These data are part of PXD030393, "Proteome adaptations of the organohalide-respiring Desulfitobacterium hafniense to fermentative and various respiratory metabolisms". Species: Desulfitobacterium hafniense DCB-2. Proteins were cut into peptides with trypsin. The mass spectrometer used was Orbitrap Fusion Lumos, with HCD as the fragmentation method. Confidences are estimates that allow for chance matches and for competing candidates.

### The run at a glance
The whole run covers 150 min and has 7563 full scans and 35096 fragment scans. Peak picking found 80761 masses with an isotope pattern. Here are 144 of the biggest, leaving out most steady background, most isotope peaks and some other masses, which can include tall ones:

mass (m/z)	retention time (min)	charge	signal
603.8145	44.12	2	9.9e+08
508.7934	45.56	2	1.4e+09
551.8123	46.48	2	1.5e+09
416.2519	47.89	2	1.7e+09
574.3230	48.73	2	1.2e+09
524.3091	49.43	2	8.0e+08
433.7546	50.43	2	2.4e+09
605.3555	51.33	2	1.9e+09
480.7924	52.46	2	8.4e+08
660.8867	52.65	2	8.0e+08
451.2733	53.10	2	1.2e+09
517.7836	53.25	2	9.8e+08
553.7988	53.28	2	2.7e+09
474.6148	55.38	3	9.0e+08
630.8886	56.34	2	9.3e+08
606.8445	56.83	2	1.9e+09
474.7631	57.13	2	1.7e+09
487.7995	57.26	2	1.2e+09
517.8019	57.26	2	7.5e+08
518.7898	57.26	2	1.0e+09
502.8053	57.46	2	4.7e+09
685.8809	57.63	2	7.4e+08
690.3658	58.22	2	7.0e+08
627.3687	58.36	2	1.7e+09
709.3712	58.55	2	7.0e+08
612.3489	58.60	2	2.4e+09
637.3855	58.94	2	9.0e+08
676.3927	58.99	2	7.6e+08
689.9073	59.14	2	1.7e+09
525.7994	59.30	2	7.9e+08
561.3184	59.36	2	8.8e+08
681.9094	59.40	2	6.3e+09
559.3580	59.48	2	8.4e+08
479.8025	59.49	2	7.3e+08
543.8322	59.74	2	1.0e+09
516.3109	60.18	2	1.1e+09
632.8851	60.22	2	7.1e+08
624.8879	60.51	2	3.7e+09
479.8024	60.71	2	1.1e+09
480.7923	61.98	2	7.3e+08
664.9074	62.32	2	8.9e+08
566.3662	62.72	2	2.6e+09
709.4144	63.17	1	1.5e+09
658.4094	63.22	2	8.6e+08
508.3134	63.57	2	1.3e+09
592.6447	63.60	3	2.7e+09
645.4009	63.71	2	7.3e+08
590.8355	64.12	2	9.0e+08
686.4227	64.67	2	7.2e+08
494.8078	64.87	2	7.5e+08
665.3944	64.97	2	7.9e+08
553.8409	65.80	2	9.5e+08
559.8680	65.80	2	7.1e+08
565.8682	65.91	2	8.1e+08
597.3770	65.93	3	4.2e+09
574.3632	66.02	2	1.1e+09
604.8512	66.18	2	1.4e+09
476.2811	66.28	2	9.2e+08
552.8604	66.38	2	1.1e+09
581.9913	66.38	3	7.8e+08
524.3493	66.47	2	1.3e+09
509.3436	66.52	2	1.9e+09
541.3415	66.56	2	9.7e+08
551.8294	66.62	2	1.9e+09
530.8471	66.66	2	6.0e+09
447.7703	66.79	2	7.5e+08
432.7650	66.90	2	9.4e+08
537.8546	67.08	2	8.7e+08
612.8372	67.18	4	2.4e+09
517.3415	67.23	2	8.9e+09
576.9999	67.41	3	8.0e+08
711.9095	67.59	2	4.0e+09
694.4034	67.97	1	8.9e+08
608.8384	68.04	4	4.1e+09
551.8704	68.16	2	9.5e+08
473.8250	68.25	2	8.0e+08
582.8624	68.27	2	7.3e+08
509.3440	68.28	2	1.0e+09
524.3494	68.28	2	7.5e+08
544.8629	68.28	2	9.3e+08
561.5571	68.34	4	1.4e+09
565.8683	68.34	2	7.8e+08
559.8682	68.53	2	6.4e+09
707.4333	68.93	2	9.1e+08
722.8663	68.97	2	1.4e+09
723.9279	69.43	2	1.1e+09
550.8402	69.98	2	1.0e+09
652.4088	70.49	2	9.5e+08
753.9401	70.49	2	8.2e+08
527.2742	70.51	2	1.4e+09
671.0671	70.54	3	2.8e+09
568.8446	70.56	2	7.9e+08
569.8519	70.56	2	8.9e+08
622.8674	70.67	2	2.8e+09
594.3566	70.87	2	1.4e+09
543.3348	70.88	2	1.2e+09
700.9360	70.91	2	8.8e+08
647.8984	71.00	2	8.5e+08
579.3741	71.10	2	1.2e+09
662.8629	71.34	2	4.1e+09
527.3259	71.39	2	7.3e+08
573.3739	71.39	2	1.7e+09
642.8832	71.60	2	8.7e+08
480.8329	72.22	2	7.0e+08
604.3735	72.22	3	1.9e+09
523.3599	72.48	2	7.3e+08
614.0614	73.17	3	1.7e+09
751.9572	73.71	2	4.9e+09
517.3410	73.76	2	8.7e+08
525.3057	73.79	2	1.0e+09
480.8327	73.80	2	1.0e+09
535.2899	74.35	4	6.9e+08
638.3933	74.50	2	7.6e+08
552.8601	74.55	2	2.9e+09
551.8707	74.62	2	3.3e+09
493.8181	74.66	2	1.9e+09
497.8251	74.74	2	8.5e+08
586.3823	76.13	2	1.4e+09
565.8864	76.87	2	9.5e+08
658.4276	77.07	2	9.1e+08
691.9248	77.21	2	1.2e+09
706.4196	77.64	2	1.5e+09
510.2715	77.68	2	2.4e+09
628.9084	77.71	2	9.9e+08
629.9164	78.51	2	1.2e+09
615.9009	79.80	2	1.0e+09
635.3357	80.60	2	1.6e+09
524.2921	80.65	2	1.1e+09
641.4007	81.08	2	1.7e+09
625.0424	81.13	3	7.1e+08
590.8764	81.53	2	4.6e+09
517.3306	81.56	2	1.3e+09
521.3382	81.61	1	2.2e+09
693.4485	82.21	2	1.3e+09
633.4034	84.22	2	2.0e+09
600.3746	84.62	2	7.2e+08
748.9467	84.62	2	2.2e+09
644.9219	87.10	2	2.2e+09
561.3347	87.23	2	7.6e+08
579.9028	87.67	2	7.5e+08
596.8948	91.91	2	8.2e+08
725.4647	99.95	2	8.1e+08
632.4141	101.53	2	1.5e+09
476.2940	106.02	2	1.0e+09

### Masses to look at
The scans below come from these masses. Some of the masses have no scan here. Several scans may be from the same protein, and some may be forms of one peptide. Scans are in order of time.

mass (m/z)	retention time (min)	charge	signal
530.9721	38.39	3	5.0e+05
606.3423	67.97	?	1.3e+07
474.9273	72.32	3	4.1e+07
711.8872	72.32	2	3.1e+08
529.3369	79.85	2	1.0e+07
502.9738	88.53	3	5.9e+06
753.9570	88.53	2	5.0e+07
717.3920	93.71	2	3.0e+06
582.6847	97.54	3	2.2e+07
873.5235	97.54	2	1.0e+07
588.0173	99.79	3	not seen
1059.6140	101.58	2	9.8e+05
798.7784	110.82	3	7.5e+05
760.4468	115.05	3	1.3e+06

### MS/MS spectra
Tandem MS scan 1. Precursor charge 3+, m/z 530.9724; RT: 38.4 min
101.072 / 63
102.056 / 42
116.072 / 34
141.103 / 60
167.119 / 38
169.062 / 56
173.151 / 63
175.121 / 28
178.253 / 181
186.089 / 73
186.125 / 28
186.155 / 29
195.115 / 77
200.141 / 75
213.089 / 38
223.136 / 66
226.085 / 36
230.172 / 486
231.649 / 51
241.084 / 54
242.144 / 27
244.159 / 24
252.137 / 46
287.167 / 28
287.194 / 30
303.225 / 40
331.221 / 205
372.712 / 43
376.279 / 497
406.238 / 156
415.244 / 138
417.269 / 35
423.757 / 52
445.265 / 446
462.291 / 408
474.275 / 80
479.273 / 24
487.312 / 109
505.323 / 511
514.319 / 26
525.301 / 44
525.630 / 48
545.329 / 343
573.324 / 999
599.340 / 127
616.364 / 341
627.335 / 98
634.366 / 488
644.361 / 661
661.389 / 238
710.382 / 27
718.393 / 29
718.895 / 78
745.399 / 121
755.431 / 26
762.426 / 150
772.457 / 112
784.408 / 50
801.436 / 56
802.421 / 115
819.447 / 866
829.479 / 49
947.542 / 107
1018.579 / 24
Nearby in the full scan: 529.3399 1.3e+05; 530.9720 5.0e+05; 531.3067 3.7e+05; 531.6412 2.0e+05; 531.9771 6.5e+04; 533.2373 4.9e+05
Match: TNQAK(+229.16)GQEEK(+229.16)
Probability correct: 99%
Lower-ranked matches: nothing close
Protein: Rubrerythrin (Dhaf_2235, B8FSQ7)
Assigned peaks: 376.279 [y1+], 505.323 [y2+], 634.366 [y3+], 762.426 [y4+], 819.447 [y5+], 772.457 [b5+], 829.479 [b6+], 415.244 [b6++], 479.273 [b7++], 487.312 [y2-H2O+], 244.159 [y2-H2O++], 745.399 [y4-NH3+], 372.712 [y4-H2O++], 801.436 [y5-H2O+], 802.421 [y5-NH3+], 755.431 [b5-NH3+], 406.238 [b6-H2O++], 525.301 [precursor-NH3+++], 101.072 [imm Q], 102.056 [imm E], 230.172 [cleaved tag]

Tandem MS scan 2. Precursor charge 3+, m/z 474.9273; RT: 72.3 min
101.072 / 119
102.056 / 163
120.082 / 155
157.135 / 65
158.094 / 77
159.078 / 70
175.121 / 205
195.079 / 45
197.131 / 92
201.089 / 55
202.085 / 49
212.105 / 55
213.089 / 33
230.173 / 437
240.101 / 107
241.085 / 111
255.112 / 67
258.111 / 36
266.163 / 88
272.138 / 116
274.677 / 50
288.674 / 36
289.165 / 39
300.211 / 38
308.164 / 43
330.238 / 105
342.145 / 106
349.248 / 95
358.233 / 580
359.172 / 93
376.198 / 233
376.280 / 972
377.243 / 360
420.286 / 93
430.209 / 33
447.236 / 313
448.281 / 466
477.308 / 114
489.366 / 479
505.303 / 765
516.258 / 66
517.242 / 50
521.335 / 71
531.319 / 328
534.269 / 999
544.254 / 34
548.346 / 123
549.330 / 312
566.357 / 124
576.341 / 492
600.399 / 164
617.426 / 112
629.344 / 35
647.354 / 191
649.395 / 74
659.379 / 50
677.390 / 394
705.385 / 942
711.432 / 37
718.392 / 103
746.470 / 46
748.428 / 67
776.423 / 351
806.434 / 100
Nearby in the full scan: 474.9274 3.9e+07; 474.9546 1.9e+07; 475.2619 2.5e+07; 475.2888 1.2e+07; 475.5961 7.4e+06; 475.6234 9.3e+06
Match: (+229.16)-QFAEALSASNR
Probability correct: 99%
Lower-ranked matches: nothing close
Protein: Rubrerythrin (Dhaf_2235, B8FSQ7)
Assigned peaks: 175.121 [y1+], 289.165 [y2+], 376.198 [y3+], 447.236 [y4+], 534.269 [y5+], 647.354 [y6+], 718.392 [y7+], 358.233 [b1+], 505.303 [b2+], 576.341 [b3+], 705.385 [b4+], 776.423 [b5+], 158.094 [y1-NH3+], 272.138 [y2-NH3+], 359.172 [y3-NH3+], 430.209 [y4-NH3+], 516.258 [y5-H2O+], 517.242 [y5-NH3+], 629.344 [y6-H2O+], 330.238 [a1+], 477.308 [a2+], 548.346 [a3+], 677.390 [a4+], 748.428 [a5+], 159.078 [int SA], 201.089 [int AE], 202.085 [int SN], 101.072 [imm Q], 102.056 [imm E], 120.082 [imm F], 230.173 [cleaved tag]

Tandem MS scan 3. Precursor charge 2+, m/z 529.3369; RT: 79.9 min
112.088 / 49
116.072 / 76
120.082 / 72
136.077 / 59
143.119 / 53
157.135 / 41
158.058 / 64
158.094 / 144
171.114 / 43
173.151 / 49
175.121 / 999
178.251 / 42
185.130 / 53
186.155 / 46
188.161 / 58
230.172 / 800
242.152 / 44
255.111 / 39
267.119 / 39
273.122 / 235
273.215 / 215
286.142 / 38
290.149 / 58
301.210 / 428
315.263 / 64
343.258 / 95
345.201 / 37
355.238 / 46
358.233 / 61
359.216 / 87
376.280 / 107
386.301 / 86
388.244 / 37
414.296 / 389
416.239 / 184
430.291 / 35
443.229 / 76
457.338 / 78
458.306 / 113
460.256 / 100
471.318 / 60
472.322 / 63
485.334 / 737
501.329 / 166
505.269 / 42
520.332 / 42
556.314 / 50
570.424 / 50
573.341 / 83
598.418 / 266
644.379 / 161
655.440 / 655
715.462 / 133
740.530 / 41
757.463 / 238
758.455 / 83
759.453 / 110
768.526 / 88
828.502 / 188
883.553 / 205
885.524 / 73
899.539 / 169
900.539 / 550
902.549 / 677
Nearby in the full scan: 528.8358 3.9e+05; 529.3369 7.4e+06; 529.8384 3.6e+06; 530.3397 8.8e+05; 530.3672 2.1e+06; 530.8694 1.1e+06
Match: (+229.16)-ALAIGIDR
Probability correct: 99%
Lower-ranked matches: nothing close
Protein: Extracellular solute-binding protein family 5 (Dhaf_0331, B8G0X9)
Assigned peaks: 175.121 [y1+], 290.149 [y2+], 460.256 [y4+], 573.341 [y5+], 644.379 [y6+], 757.463 [y7+], 301.210 [b1+], 414.296 [b2+], 485.334 [b3+], 598.418 [b4+], 655.440 [b5+], 768.526 [b6+], 883.553 [b7+], 158.094 [y1-NH3+], 273.122 [y2-NH3+], 443.229 [y4-NH3+], 556.314 [y5-NH3+], 273.215 [a1+], 386.301 [a2+], 457.338 [a3+], 570.424 [a4+], 740.530 [a6+], 520.332 [precursor-H2O++], 143.119 [int IG-CO], 157.135 [int LA-CO], 171.114 [int IG], 185.130 [int LA], 242.152 [int AIG], 286.142 [int GID], 355.238 [int LAIG], 112.088 [imm R-NH3], 230.172 [cleaved tag]

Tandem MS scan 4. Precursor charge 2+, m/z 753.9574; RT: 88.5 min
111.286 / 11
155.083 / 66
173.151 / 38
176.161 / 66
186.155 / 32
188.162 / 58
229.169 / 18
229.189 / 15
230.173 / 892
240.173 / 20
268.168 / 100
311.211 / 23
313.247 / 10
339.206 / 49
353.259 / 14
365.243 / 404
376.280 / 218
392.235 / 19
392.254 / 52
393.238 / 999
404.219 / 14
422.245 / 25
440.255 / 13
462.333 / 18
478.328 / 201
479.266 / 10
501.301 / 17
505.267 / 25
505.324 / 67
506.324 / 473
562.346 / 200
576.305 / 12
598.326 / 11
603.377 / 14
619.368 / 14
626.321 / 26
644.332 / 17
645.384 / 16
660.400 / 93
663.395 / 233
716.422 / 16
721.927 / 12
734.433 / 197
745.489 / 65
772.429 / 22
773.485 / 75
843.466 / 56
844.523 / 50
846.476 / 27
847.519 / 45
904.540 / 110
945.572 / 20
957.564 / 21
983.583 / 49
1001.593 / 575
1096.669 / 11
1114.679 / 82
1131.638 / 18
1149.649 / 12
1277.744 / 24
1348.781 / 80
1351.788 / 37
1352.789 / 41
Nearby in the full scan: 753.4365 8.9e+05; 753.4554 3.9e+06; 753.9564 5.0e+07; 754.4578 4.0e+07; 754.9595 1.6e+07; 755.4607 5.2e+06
Match: (+229.16)-YLPGLATGEK(+229.16)
Probability correct: 99%
Lower-ranked matches: nothing close
Protein: Acyl-CoA dehydrogenase domain protein (Dhaf_4530, B8FWN3)
Assigned peaks: 376.280 [y1+], 505.324 [y2+], 562.346 [y3+], 663.395 [y4+], 734.433 [y5+], 847.519 [y6+], 904.540 [y7+], 1001.593 [y8+], 501.301 [y8++], 1114.679 [y9+], 393.238 [b1+], 506.324 [b2+], 603.377 [b3+], 660.400 [b4+], 773.485 [b5+], 844.523 [b6+], 945.572 [b7+], 1131.638 [b9+], 645.384 [y4-H2O+], 716.422 [y5-H2O+], 983.583 [y8-H2O+], 1096.669 [y9-H2O+], 365.243 [a1+], 478.328 [a2+], 745.489 [a5+], 155.083 [int PG], 268.168 [int LPG], 339.206 [int PGLA], 440.255 [int PGLAT], 230.173 [cleaved tag]

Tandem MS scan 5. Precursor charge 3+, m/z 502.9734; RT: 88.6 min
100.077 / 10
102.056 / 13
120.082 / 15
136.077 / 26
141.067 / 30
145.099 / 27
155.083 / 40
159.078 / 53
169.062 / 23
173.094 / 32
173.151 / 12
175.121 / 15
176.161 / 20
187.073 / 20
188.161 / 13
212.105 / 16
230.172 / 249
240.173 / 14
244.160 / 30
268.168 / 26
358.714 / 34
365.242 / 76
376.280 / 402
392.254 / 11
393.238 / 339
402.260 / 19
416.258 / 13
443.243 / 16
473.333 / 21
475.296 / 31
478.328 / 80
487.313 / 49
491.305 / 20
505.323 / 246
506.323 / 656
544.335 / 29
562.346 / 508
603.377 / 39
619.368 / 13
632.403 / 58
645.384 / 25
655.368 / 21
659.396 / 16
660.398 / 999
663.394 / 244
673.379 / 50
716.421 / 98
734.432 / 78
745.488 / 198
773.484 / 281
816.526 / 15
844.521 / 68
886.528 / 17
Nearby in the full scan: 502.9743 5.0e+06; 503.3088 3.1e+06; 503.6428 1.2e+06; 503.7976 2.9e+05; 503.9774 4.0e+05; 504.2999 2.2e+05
The same neutral mass as scan 4, at another charge and at about the same time. Shared peaks include that scan's b4+, b5+, b6+, y1+, y2+, y3+, y4+ and y5+.
Match: (+229.16)-YLPGLATGEK(+229.16)
Probability correct: 99%
Lower-ranked matches: nothing close
Protein: Acyl-CoA dehydrogenase domain protein (Dhaf_4530, B8FWN3)
Assigned peaks: 376.280 [y1+], 505.323 [y2+], 562.346 [y3+], 663.394 [y4+], 734.432 [y5+], 393.238 [b1+], 506.323 [b2+], 603.377 [b3+], 660.398 [b4+], 773.484 [b5+], 844.521 [b6+], 487.313 [y2-H2O+], 244.160 [y2-H2O++], 544.335 [y3-H2O+], 645.384 [y4-H2O+], 716.421 [y5-H2O+], 358.714 [y5-H2O++], 886.528 [y7-H2O+], 365.242 [a1+], 478.328 [a2+], 632.403 [a4+], 745.488 [a5+], 816.526 [a6+], 141.067 [int TG-H2O], 145.099 [int AT-CO], 155.083 [int PG], 159.078 [int TG], 169.062 [int GE-H2O], 173.094 [int AT], 187.073 [int GE], 268.168 [int LPG], 102.056 [imm E], 136.077 [imm Y], 230.172 [cleaved tag]

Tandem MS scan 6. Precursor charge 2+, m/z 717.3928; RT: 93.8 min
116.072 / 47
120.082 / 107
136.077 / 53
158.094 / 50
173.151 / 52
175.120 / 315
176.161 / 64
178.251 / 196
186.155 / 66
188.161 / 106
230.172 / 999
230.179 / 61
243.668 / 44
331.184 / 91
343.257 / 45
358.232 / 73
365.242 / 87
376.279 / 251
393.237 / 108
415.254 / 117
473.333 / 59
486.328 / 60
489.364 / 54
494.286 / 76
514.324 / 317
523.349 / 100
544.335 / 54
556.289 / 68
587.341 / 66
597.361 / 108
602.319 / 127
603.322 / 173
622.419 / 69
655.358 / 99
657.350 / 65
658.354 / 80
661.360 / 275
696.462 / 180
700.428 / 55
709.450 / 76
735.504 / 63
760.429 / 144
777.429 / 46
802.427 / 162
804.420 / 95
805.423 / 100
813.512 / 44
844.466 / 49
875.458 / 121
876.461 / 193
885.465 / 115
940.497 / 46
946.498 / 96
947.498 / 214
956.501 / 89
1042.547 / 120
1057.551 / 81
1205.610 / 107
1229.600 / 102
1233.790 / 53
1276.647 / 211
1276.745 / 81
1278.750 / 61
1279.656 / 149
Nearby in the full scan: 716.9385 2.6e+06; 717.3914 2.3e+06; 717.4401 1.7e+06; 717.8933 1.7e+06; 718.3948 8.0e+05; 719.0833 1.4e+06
Match: (+229.16)-YTYFAAIAQ(+0.98)R
Probability correct: 98%
Lower-ranked matches: nothing close
Protein: Rubrerythrin (Dhaf_2235, B8FSQ7)
Assigned peaks: 175.120 [y1+], 777.429 [y7+], 940.497 [y8+], 393.237 [b1+], 494.286 [b2+], 657.350 [b3+], 804.420 [b4+], 875.458 [b5+], 946.498 [b6+], 158.094 [y1-NH3+], 365.242 [a1+], 120.082 [imm F], 136.077 [imm Y], 230.172 [cleaved tag]

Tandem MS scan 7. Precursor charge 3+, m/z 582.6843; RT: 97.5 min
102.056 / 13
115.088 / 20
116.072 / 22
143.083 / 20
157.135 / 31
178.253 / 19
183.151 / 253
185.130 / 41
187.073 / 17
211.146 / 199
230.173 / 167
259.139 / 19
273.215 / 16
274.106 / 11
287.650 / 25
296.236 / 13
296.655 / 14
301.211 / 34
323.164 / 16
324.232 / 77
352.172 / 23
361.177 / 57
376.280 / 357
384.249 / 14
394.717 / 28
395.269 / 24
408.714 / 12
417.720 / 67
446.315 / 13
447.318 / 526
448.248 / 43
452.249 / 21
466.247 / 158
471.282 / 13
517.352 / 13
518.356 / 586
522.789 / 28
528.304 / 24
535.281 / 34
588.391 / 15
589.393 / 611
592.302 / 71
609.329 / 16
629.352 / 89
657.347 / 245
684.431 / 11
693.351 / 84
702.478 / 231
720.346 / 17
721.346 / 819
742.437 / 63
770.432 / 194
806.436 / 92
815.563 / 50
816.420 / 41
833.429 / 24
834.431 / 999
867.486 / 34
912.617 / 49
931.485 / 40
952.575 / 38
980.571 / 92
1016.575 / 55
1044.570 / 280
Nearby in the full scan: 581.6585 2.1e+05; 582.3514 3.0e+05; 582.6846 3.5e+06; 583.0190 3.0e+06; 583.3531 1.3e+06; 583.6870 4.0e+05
Match: (+229.16)-AM(+15.99)SGELPLLAAAK(+229.16)
Probability correct: 99%
Lower-ranked matches: nothing close
Protein: Acyl-CoA dehydrogenase domain protein (Dhaf_4530, B8FWN3)
Assigned peaks: 376.280 [y1+], 447.318 [y2+], 518.356 [y3+], 589.393 [y4+], 702.478 [y5+], 815.563 [y6+], 912.617 [y7+], 301.211 [b1+], 448.248 [b2+], 535.281 [b3+], 592.302 [b4+], 721.346 [b5+], 834.431 [b6+], 931.485 [b7+], 1044.570 [b8+], 384.249 [b2-CH4SO+], 471.282 [b3-CH4SO+], 528.304 [b4-CH4SO+], 657.347 [b5-CH4SO+], 770.432 [b6-CH4SO+], 816.420 [b6-H2O+], 867.486 [b7-CH4SO+], 980.571 [b8-CH4SO+], 273.215 [a1+], 693.351 [a5+], 806.436 [a6+], 1016.575 [a8+], 115.088 [int AA-CO], 143.083 [int AA], 157.135 [int LA-CO], 183.151 [int LP-CO], 185.130 [int LA], 187.073 [int GE], 211.146 [int LP], 274.106 [int SGE], 324.232 [int LPL], 395.269 [int PLLA], 102.056 [imm E], 230.173 [cleaved tag]

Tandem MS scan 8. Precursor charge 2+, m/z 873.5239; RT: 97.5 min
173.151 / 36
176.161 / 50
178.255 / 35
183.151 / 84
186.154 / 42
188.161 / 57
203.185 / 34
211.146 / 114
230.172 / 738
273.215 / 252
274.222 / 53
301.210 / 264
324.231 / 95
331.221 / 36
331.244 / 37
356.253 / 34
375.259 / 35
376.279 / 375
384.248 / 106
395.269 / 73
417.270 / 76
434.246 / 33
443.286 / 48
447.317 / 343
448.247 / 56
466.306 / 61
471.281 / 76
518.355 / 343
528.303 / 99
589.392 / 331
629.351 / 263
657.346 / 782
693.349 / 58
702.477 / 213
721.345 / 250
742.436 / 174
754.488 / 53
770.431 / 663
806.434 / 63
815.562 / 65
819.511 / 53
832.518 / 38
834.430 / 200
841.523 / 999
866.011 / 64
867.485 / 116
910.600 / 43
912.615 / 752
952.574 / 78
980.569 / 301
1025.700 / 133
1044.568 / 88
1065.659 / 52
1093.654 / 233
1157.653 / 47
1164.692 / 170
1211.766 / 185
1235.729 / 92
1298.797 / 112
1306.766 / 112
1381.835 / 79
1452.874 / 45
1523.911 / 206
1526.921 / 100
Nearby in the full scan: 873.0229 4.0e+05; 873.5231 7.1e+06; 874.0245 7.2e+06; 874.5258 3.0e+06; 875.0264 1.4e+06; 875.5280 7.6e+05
The same neutral mass as scan 7, at another charge and at about the same time. Recurring here: scan 7's b8+, y1+, y2+, y3+, y4+, y5+, y6+ and y7+.
Match: (+229.16)-AM(+15.99)SGELPLLAAAK(+229.16)
Probability correct: 99%
Lower-ranked matches: nothing close
Protein: Acyl-CoA dehydrogenase domain protein (Dhaf_4530, B8FWN3)
Assigned peaks: 376.279 [y1+], 447.317 [y2+], 518.355 [y3+], 589.392 [y4+], 702.477 [y5+], 815.562 [y6+], 912.615 [y7+], 1025.700 [y8+], 1211.766 [y10+], 1298.797 [y11+], 301.210 [b1+], 448.247 [b2+], 721.345 [b5+], 834.430 [b6+], 1044.568 [b8+], 1157.653 [b9+], 1381.835 [y12-CH4SO+], 384.248 [b2-CH4SO+], 471.281 [b3-CH4SO+], 528.303 [b4-CH4SO+], 657.346 [b5-CH4SO+], 770.431 [b6-CH4SO+], 867.485 [b7-CH4SO+], 980.569 [b8-CH4SO+], 1093.654 [b9-CH4SO+], 1164.692 [b10-CH4SO+], 1235.729 [b11-CH4SO+], 1306.766 [b12-CH4SO+], 273.215 [a1+], 693.349 [a5+], 806.434 [a6+], 841.523 [precursor-CH4SO++], 324.231 [int LPL], 395.269 [int PLLA], 466.306 [int PLLAA], 230.172 [cleaved tag]

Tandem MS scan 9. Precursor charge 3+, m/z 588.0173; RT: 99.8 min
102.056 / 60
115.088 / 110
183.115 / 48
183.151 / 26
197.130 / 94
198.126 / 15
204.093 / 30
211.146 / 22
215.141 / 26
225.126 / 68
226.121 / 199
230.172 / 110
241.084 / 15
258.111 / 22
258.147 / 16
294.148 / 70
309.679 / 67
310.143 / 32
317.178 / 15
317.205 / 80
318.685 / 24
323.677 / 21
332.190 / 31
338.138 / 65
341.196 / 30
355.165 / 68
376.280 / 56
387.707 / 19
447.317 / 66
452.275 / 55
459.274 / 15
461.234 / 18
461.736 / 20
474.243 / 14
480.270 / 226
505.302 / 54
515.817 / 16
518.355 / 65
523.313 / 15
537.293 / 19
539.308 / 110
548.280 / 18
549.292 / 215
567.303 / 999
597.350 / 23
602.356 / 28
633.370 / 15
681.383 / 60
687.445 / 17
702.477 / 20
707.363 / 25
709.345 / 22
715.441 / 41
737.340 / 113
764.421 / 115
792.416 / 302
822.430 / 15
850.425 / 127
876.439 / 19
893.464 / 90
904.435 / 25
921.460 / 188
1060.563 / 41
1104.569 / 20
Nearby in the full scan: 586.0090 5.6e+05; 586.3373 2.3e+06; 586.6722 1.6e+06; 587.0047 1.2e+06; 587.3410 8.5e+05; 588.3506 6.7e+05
Match: (+229.16)-AM(+31.99)SGELPLLAAAK(+229.16)
Probability correct: 40%
Lower-ranked matches: other - 60%
Protein: Acyl-CoA dehydrogenase domain protein (Dhaf_4530, B8FWN3), if the peptide is right
Assigned peaks: 376.280 [y1+], 447.317 [y2+], 518.355 [y3+], 702.477 [y5+], 737.340 [b5+], 850.425 [b6+], 1060.563 [b8+], 709.345 [a5+], 822.430 [a6+], 102.056 [imm E], 230.172 [cleaved tag]

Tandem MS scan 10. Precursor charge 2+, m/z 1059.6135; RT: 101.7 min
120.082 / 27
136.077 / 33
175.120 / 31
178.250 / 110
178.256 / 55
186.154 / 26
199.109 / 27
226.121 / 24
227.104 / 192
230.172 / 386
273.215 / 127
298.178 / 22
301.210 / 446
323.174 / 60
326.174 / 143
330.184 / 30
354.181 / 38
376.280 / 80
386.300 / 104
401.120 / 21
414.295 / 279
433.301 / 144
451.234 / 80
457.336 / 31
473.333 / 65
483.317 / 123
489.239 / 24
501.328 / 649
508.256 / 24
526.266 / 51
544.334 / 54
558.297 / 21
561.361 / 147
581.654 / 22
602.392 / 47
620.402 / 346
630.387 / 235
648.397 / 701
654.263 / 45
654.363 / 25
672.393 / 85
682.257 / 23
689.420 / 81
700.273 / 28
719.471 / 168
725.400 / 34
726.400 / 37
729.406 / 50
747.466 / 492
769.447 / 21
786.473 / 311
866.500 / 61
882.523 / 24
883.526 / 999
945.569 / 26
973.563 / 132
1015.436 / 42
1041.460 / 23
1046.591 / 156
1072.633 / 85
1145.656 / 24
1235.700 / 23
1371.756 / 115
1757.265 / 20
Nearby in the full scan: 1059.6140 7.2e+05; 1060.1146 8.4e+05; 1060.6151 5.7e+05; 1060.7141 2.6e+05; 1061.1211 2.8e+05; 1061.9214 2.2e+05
Match: (+229.16)-AISFVPEVYPPQQGK(+229.16)
Probability correct: 99%
Lower-ranked matches: nothing close
Protein: Rubrerythrin (Dhaf_2235, B8FSQ7)
Assigned peaks: 376.280 [y1+], 433.301 [y2+], 561.361 [y3+], 689.420 [y4+], 786.473 [y5+], 883.526 [y6+], 1046.591 [y7+], 1145.656 [y8+], 1371.756 [y10+], 301.210 [b1+], 414.295 [b2+], 501.328 [b3+], 648.397 [b4+], 747.466 [b5+], 973.563 [b7+], 1072.633 [b8+], 1235.700 [b9+], 544.334 [y3-NH3+], 672.393 [y4-NH3+], 769.447 [y5-NH3+], 866.500 [y6-NH3+], 483.317 [b3-H2O+], 630.387 [b4-H2O+], 273.215 [a1+], 386.300 [a2+], 473.333 [a3+], 620.402 [a4+], 719.471 [a5+], 945.569 [a7+], 199.109 [int PE-CO], 226.121 [int PQ], 227.104 [int PE], 323.174 [int PPQ], 326.174 [int VPE], 354.181 [int PQQ], 451.234 [int PPQQ], 489.239 [int PEVY], 508.256 [int PPQQG], 120.082 [imm F], 136.077 [imm Y], 230.172 [cleaved tag]

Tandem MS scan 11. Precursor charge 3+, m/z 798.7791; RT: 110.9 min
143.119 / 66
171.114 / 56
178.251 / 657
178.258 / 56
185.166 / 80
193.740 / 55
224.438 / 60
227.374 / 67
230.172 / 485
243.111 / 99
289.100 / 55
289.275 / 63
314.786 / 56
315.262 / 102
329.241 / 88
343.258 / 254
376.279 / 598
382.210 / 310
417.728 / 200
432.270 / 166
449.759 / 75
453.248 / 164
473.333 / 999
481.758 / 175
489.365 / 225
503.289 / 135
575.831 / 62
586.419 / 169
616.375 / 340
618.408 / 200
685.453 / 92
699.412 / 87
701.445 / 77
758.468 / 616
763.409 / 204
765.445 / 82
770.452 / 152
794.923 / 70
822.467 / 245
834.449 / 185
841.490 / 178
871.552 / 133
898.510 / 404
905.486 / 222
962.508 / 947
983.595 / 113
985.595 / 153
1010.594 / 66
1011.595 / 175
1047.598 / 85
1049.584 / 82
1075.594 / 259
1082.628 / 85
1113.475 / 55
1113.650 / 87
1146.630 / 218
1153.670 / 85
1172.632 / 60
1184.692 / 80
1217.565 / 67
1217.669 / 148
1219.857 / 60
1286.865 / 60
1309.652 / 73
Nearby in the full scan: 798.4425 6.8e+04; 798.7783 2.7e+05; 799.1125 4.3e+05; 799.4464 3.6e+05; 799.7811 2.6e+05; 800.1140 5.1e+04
Match: (+229.16)-LC(+57.02)LM(+15.99)AAGIAAQNLGM(+15.99)ELK(+229.16)
Probability correct: 99%
Lower-ranked matches: nothing close
Protein: Acyl-CoA dehydrogenase domain protein (Dhaf_4530, B8FWN3)
Assigned peaks: 376.279 [y1+], 489.365 [y2+], 618.408 [y3+], 765.445 [y4+], 822.467 [y5+], 343.258 [b1+], 503.289 [b2+], 616.375 [b3+], 763.409 [b4+], 834.449 [b5+], 905.486 [b6+], 962.508 [b7+], 1075.594 [b8+], 1146.630 [b9+], 1217.669 [b10+], 701.445 [y4-CH4SO+], 758.468 [y5-CH4SO+], 871.552 [y6-CH4SO+], 985.595 [y7-CH4SO+], 1113.650 [y8-CH4SO+], 1184.692 [y9-CH4SO+], 699.412 [b4-CH4SO+], 770.452 [b5-CH4SO+], 841.490 [b6-CH4SO+], 898.510 [b7-CH4SO+], 1011.595 [b8-CH4SO+], 1082.628 [b9-CH4SO+], 1153.670 [b10-CH4SO+], 315.262 [a1+], 1047.598 [a8+], 230.172 [cleaved tag]

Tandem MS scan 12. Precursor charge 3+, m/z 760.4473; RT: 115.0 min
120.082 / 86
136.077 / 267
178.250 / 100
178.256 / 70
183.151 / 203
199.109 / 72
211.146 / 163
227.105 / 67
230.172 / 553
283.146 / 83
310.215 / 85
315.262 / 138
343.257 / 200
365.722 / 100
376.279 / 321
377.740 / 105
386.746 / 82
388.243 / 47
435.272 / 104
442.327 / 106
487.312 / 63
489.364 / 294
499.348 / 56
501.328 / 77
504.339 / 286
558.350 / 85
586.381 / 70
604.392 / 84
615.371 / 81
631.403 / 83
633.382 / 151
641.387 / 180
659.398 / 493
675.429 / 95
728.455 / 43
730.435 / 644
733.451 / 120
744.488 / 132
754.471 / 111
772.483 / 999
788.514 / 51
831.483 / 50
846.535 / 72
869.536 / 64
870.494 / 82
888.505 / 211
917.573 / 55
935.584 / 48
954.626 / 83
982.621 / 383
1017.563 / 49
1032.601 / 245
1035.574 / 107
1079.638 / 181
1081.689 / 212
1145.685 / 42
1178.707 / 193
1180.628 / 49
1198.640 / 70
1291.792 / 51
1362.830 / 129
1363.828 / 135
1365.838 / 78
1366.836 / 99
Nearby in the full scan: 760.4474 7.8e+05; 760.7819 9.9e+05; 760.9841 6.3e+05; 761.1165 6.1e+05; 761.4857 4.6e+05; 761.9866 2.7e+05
Match: (+229.16)-TGIGTLPIVYFGTPEQK(+229.16)
Probability correct: 99%
Lower-ranked matches: nothing close
Protein: Acyl-CoA dehydrogenase domain protein (Dhaf_4530, B8FWN3)
Assigned peaks: 376.279 [y1+], 504.339 [y2+], 633.382 [y3+], 730.435 [y4+], 365.722 [y4++], 831.483 [y5+], 888.505 [y6+], 1035.574 [y7+], 1198.640 [y8+], 388.243 [b2+], 501.328 [b3+], 558.350 [b4+], 659.398 [b5+], 772.483 [b6+], 869.536 [b7+], 982.621 [b8+], 1081.689 [b9+], 487.312 [y2-NH3+], 615.371 [y3-H2O+], 870.494 [y6-H2O+], 1017.563 [y7-H2O+], 1180.628 [y8-H2O+], 641.387 [b5-H2O+], 754.471 [b6-H2O+], 631.403 [a5+], 744.488 [a6+], 954.626 [a8+], 183.151 [int LP-CO], 199.109 [int TP], 211.146 [int LP], 227.105 [int PE], 310.215 [int PIV], 120.082 [imm F], 136.077 [imm Y], 230.172 [cleaved tag]

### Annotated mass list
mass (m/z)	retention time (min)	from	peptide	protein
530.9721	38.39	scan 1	TNQAK(+229.16)GQEEK(+229.16)	Rubrerythrin (B8FSQ7)
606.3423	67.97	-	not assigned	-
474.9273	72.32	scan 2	(+229.16)-QFAEALSASNR	Rubrerythrin (B8FSQ7)
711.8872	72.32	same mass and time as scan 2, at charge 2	(+229.16)-QFAEALSASNR	Rubrerythrin (B8FSQ7)
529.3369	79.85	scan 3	(+229.16)-ALAIGIDR	Extracellular solute-binding protein family 5 (B8G0X9)
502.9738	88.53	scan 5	(+229.16)-YLPGLATGEK(+229.16)	Acyl-CoA dehydrogenase domain protein (B8FWN3)
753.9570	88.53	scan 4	(+229.16)-YLPGLATGEK(+229.16)	Acyl-CoA dehydrogenase domain protein (B8FWN3)
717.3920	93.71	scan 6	(+229.16)-YTYFAAIAQ(+0.98)R	Rubrerythrin (B8FSQ7)
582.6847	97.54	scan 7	(+229.16)-AM(+15.99)SGELPLLAAAK(+229.16)	Acyl-CoA dehydrogenase domain protein (B8FWN3)
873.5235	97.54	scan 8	(+229.16)-AM(+15.99)SGELPLLAAAK(+229.16)	Acyl-CoA dehydrogenase domain protein (B8FWN3)
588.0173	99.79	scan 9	(+229.16)-AM(+31.99)SGELPLLAAAK(+229.16) (only a guess)	Acyl-CoA dehydrogenase domain protein (B8FWN3), if the peptide is right
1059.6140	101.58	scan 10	(+229.16)-AISFVPEVYPPQQGK(+229.16)	Rubrerythrin (B8FSQ7)
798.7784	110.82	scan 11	(+229.16)-LC(+57.02)LM(+15.99)AAGIAAQNLGM(+15.99)ELK(+229.16)	Acyl-CoA dehydrogenase domain protein (B8FWN3)
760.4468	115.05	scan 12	(+229.16)-TGIGTLPIVYFGTPEQK(+229.16)	Acyl-CoA dehydrogenase domain protein (B8FWN3)

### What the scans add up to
- Scans 1, 2, 6 and 10: 4 peptides of Rubrerythrin (Dhaf_2235, B8FSQ7). These scans cover residues 52-66, 102-112, 162-171 and 241-250 of its 392 residues.
- Scans 4, 5, 7, 8, 11 and 12: 4 peptides of Acyl-CoA dehydrogenase domain protein (Dhaf_4530, B8FWN3). These scans cover residues 114-130, 133-142, 419-431 and 462-479 of its 591 residues. Scan 9 may belong here too.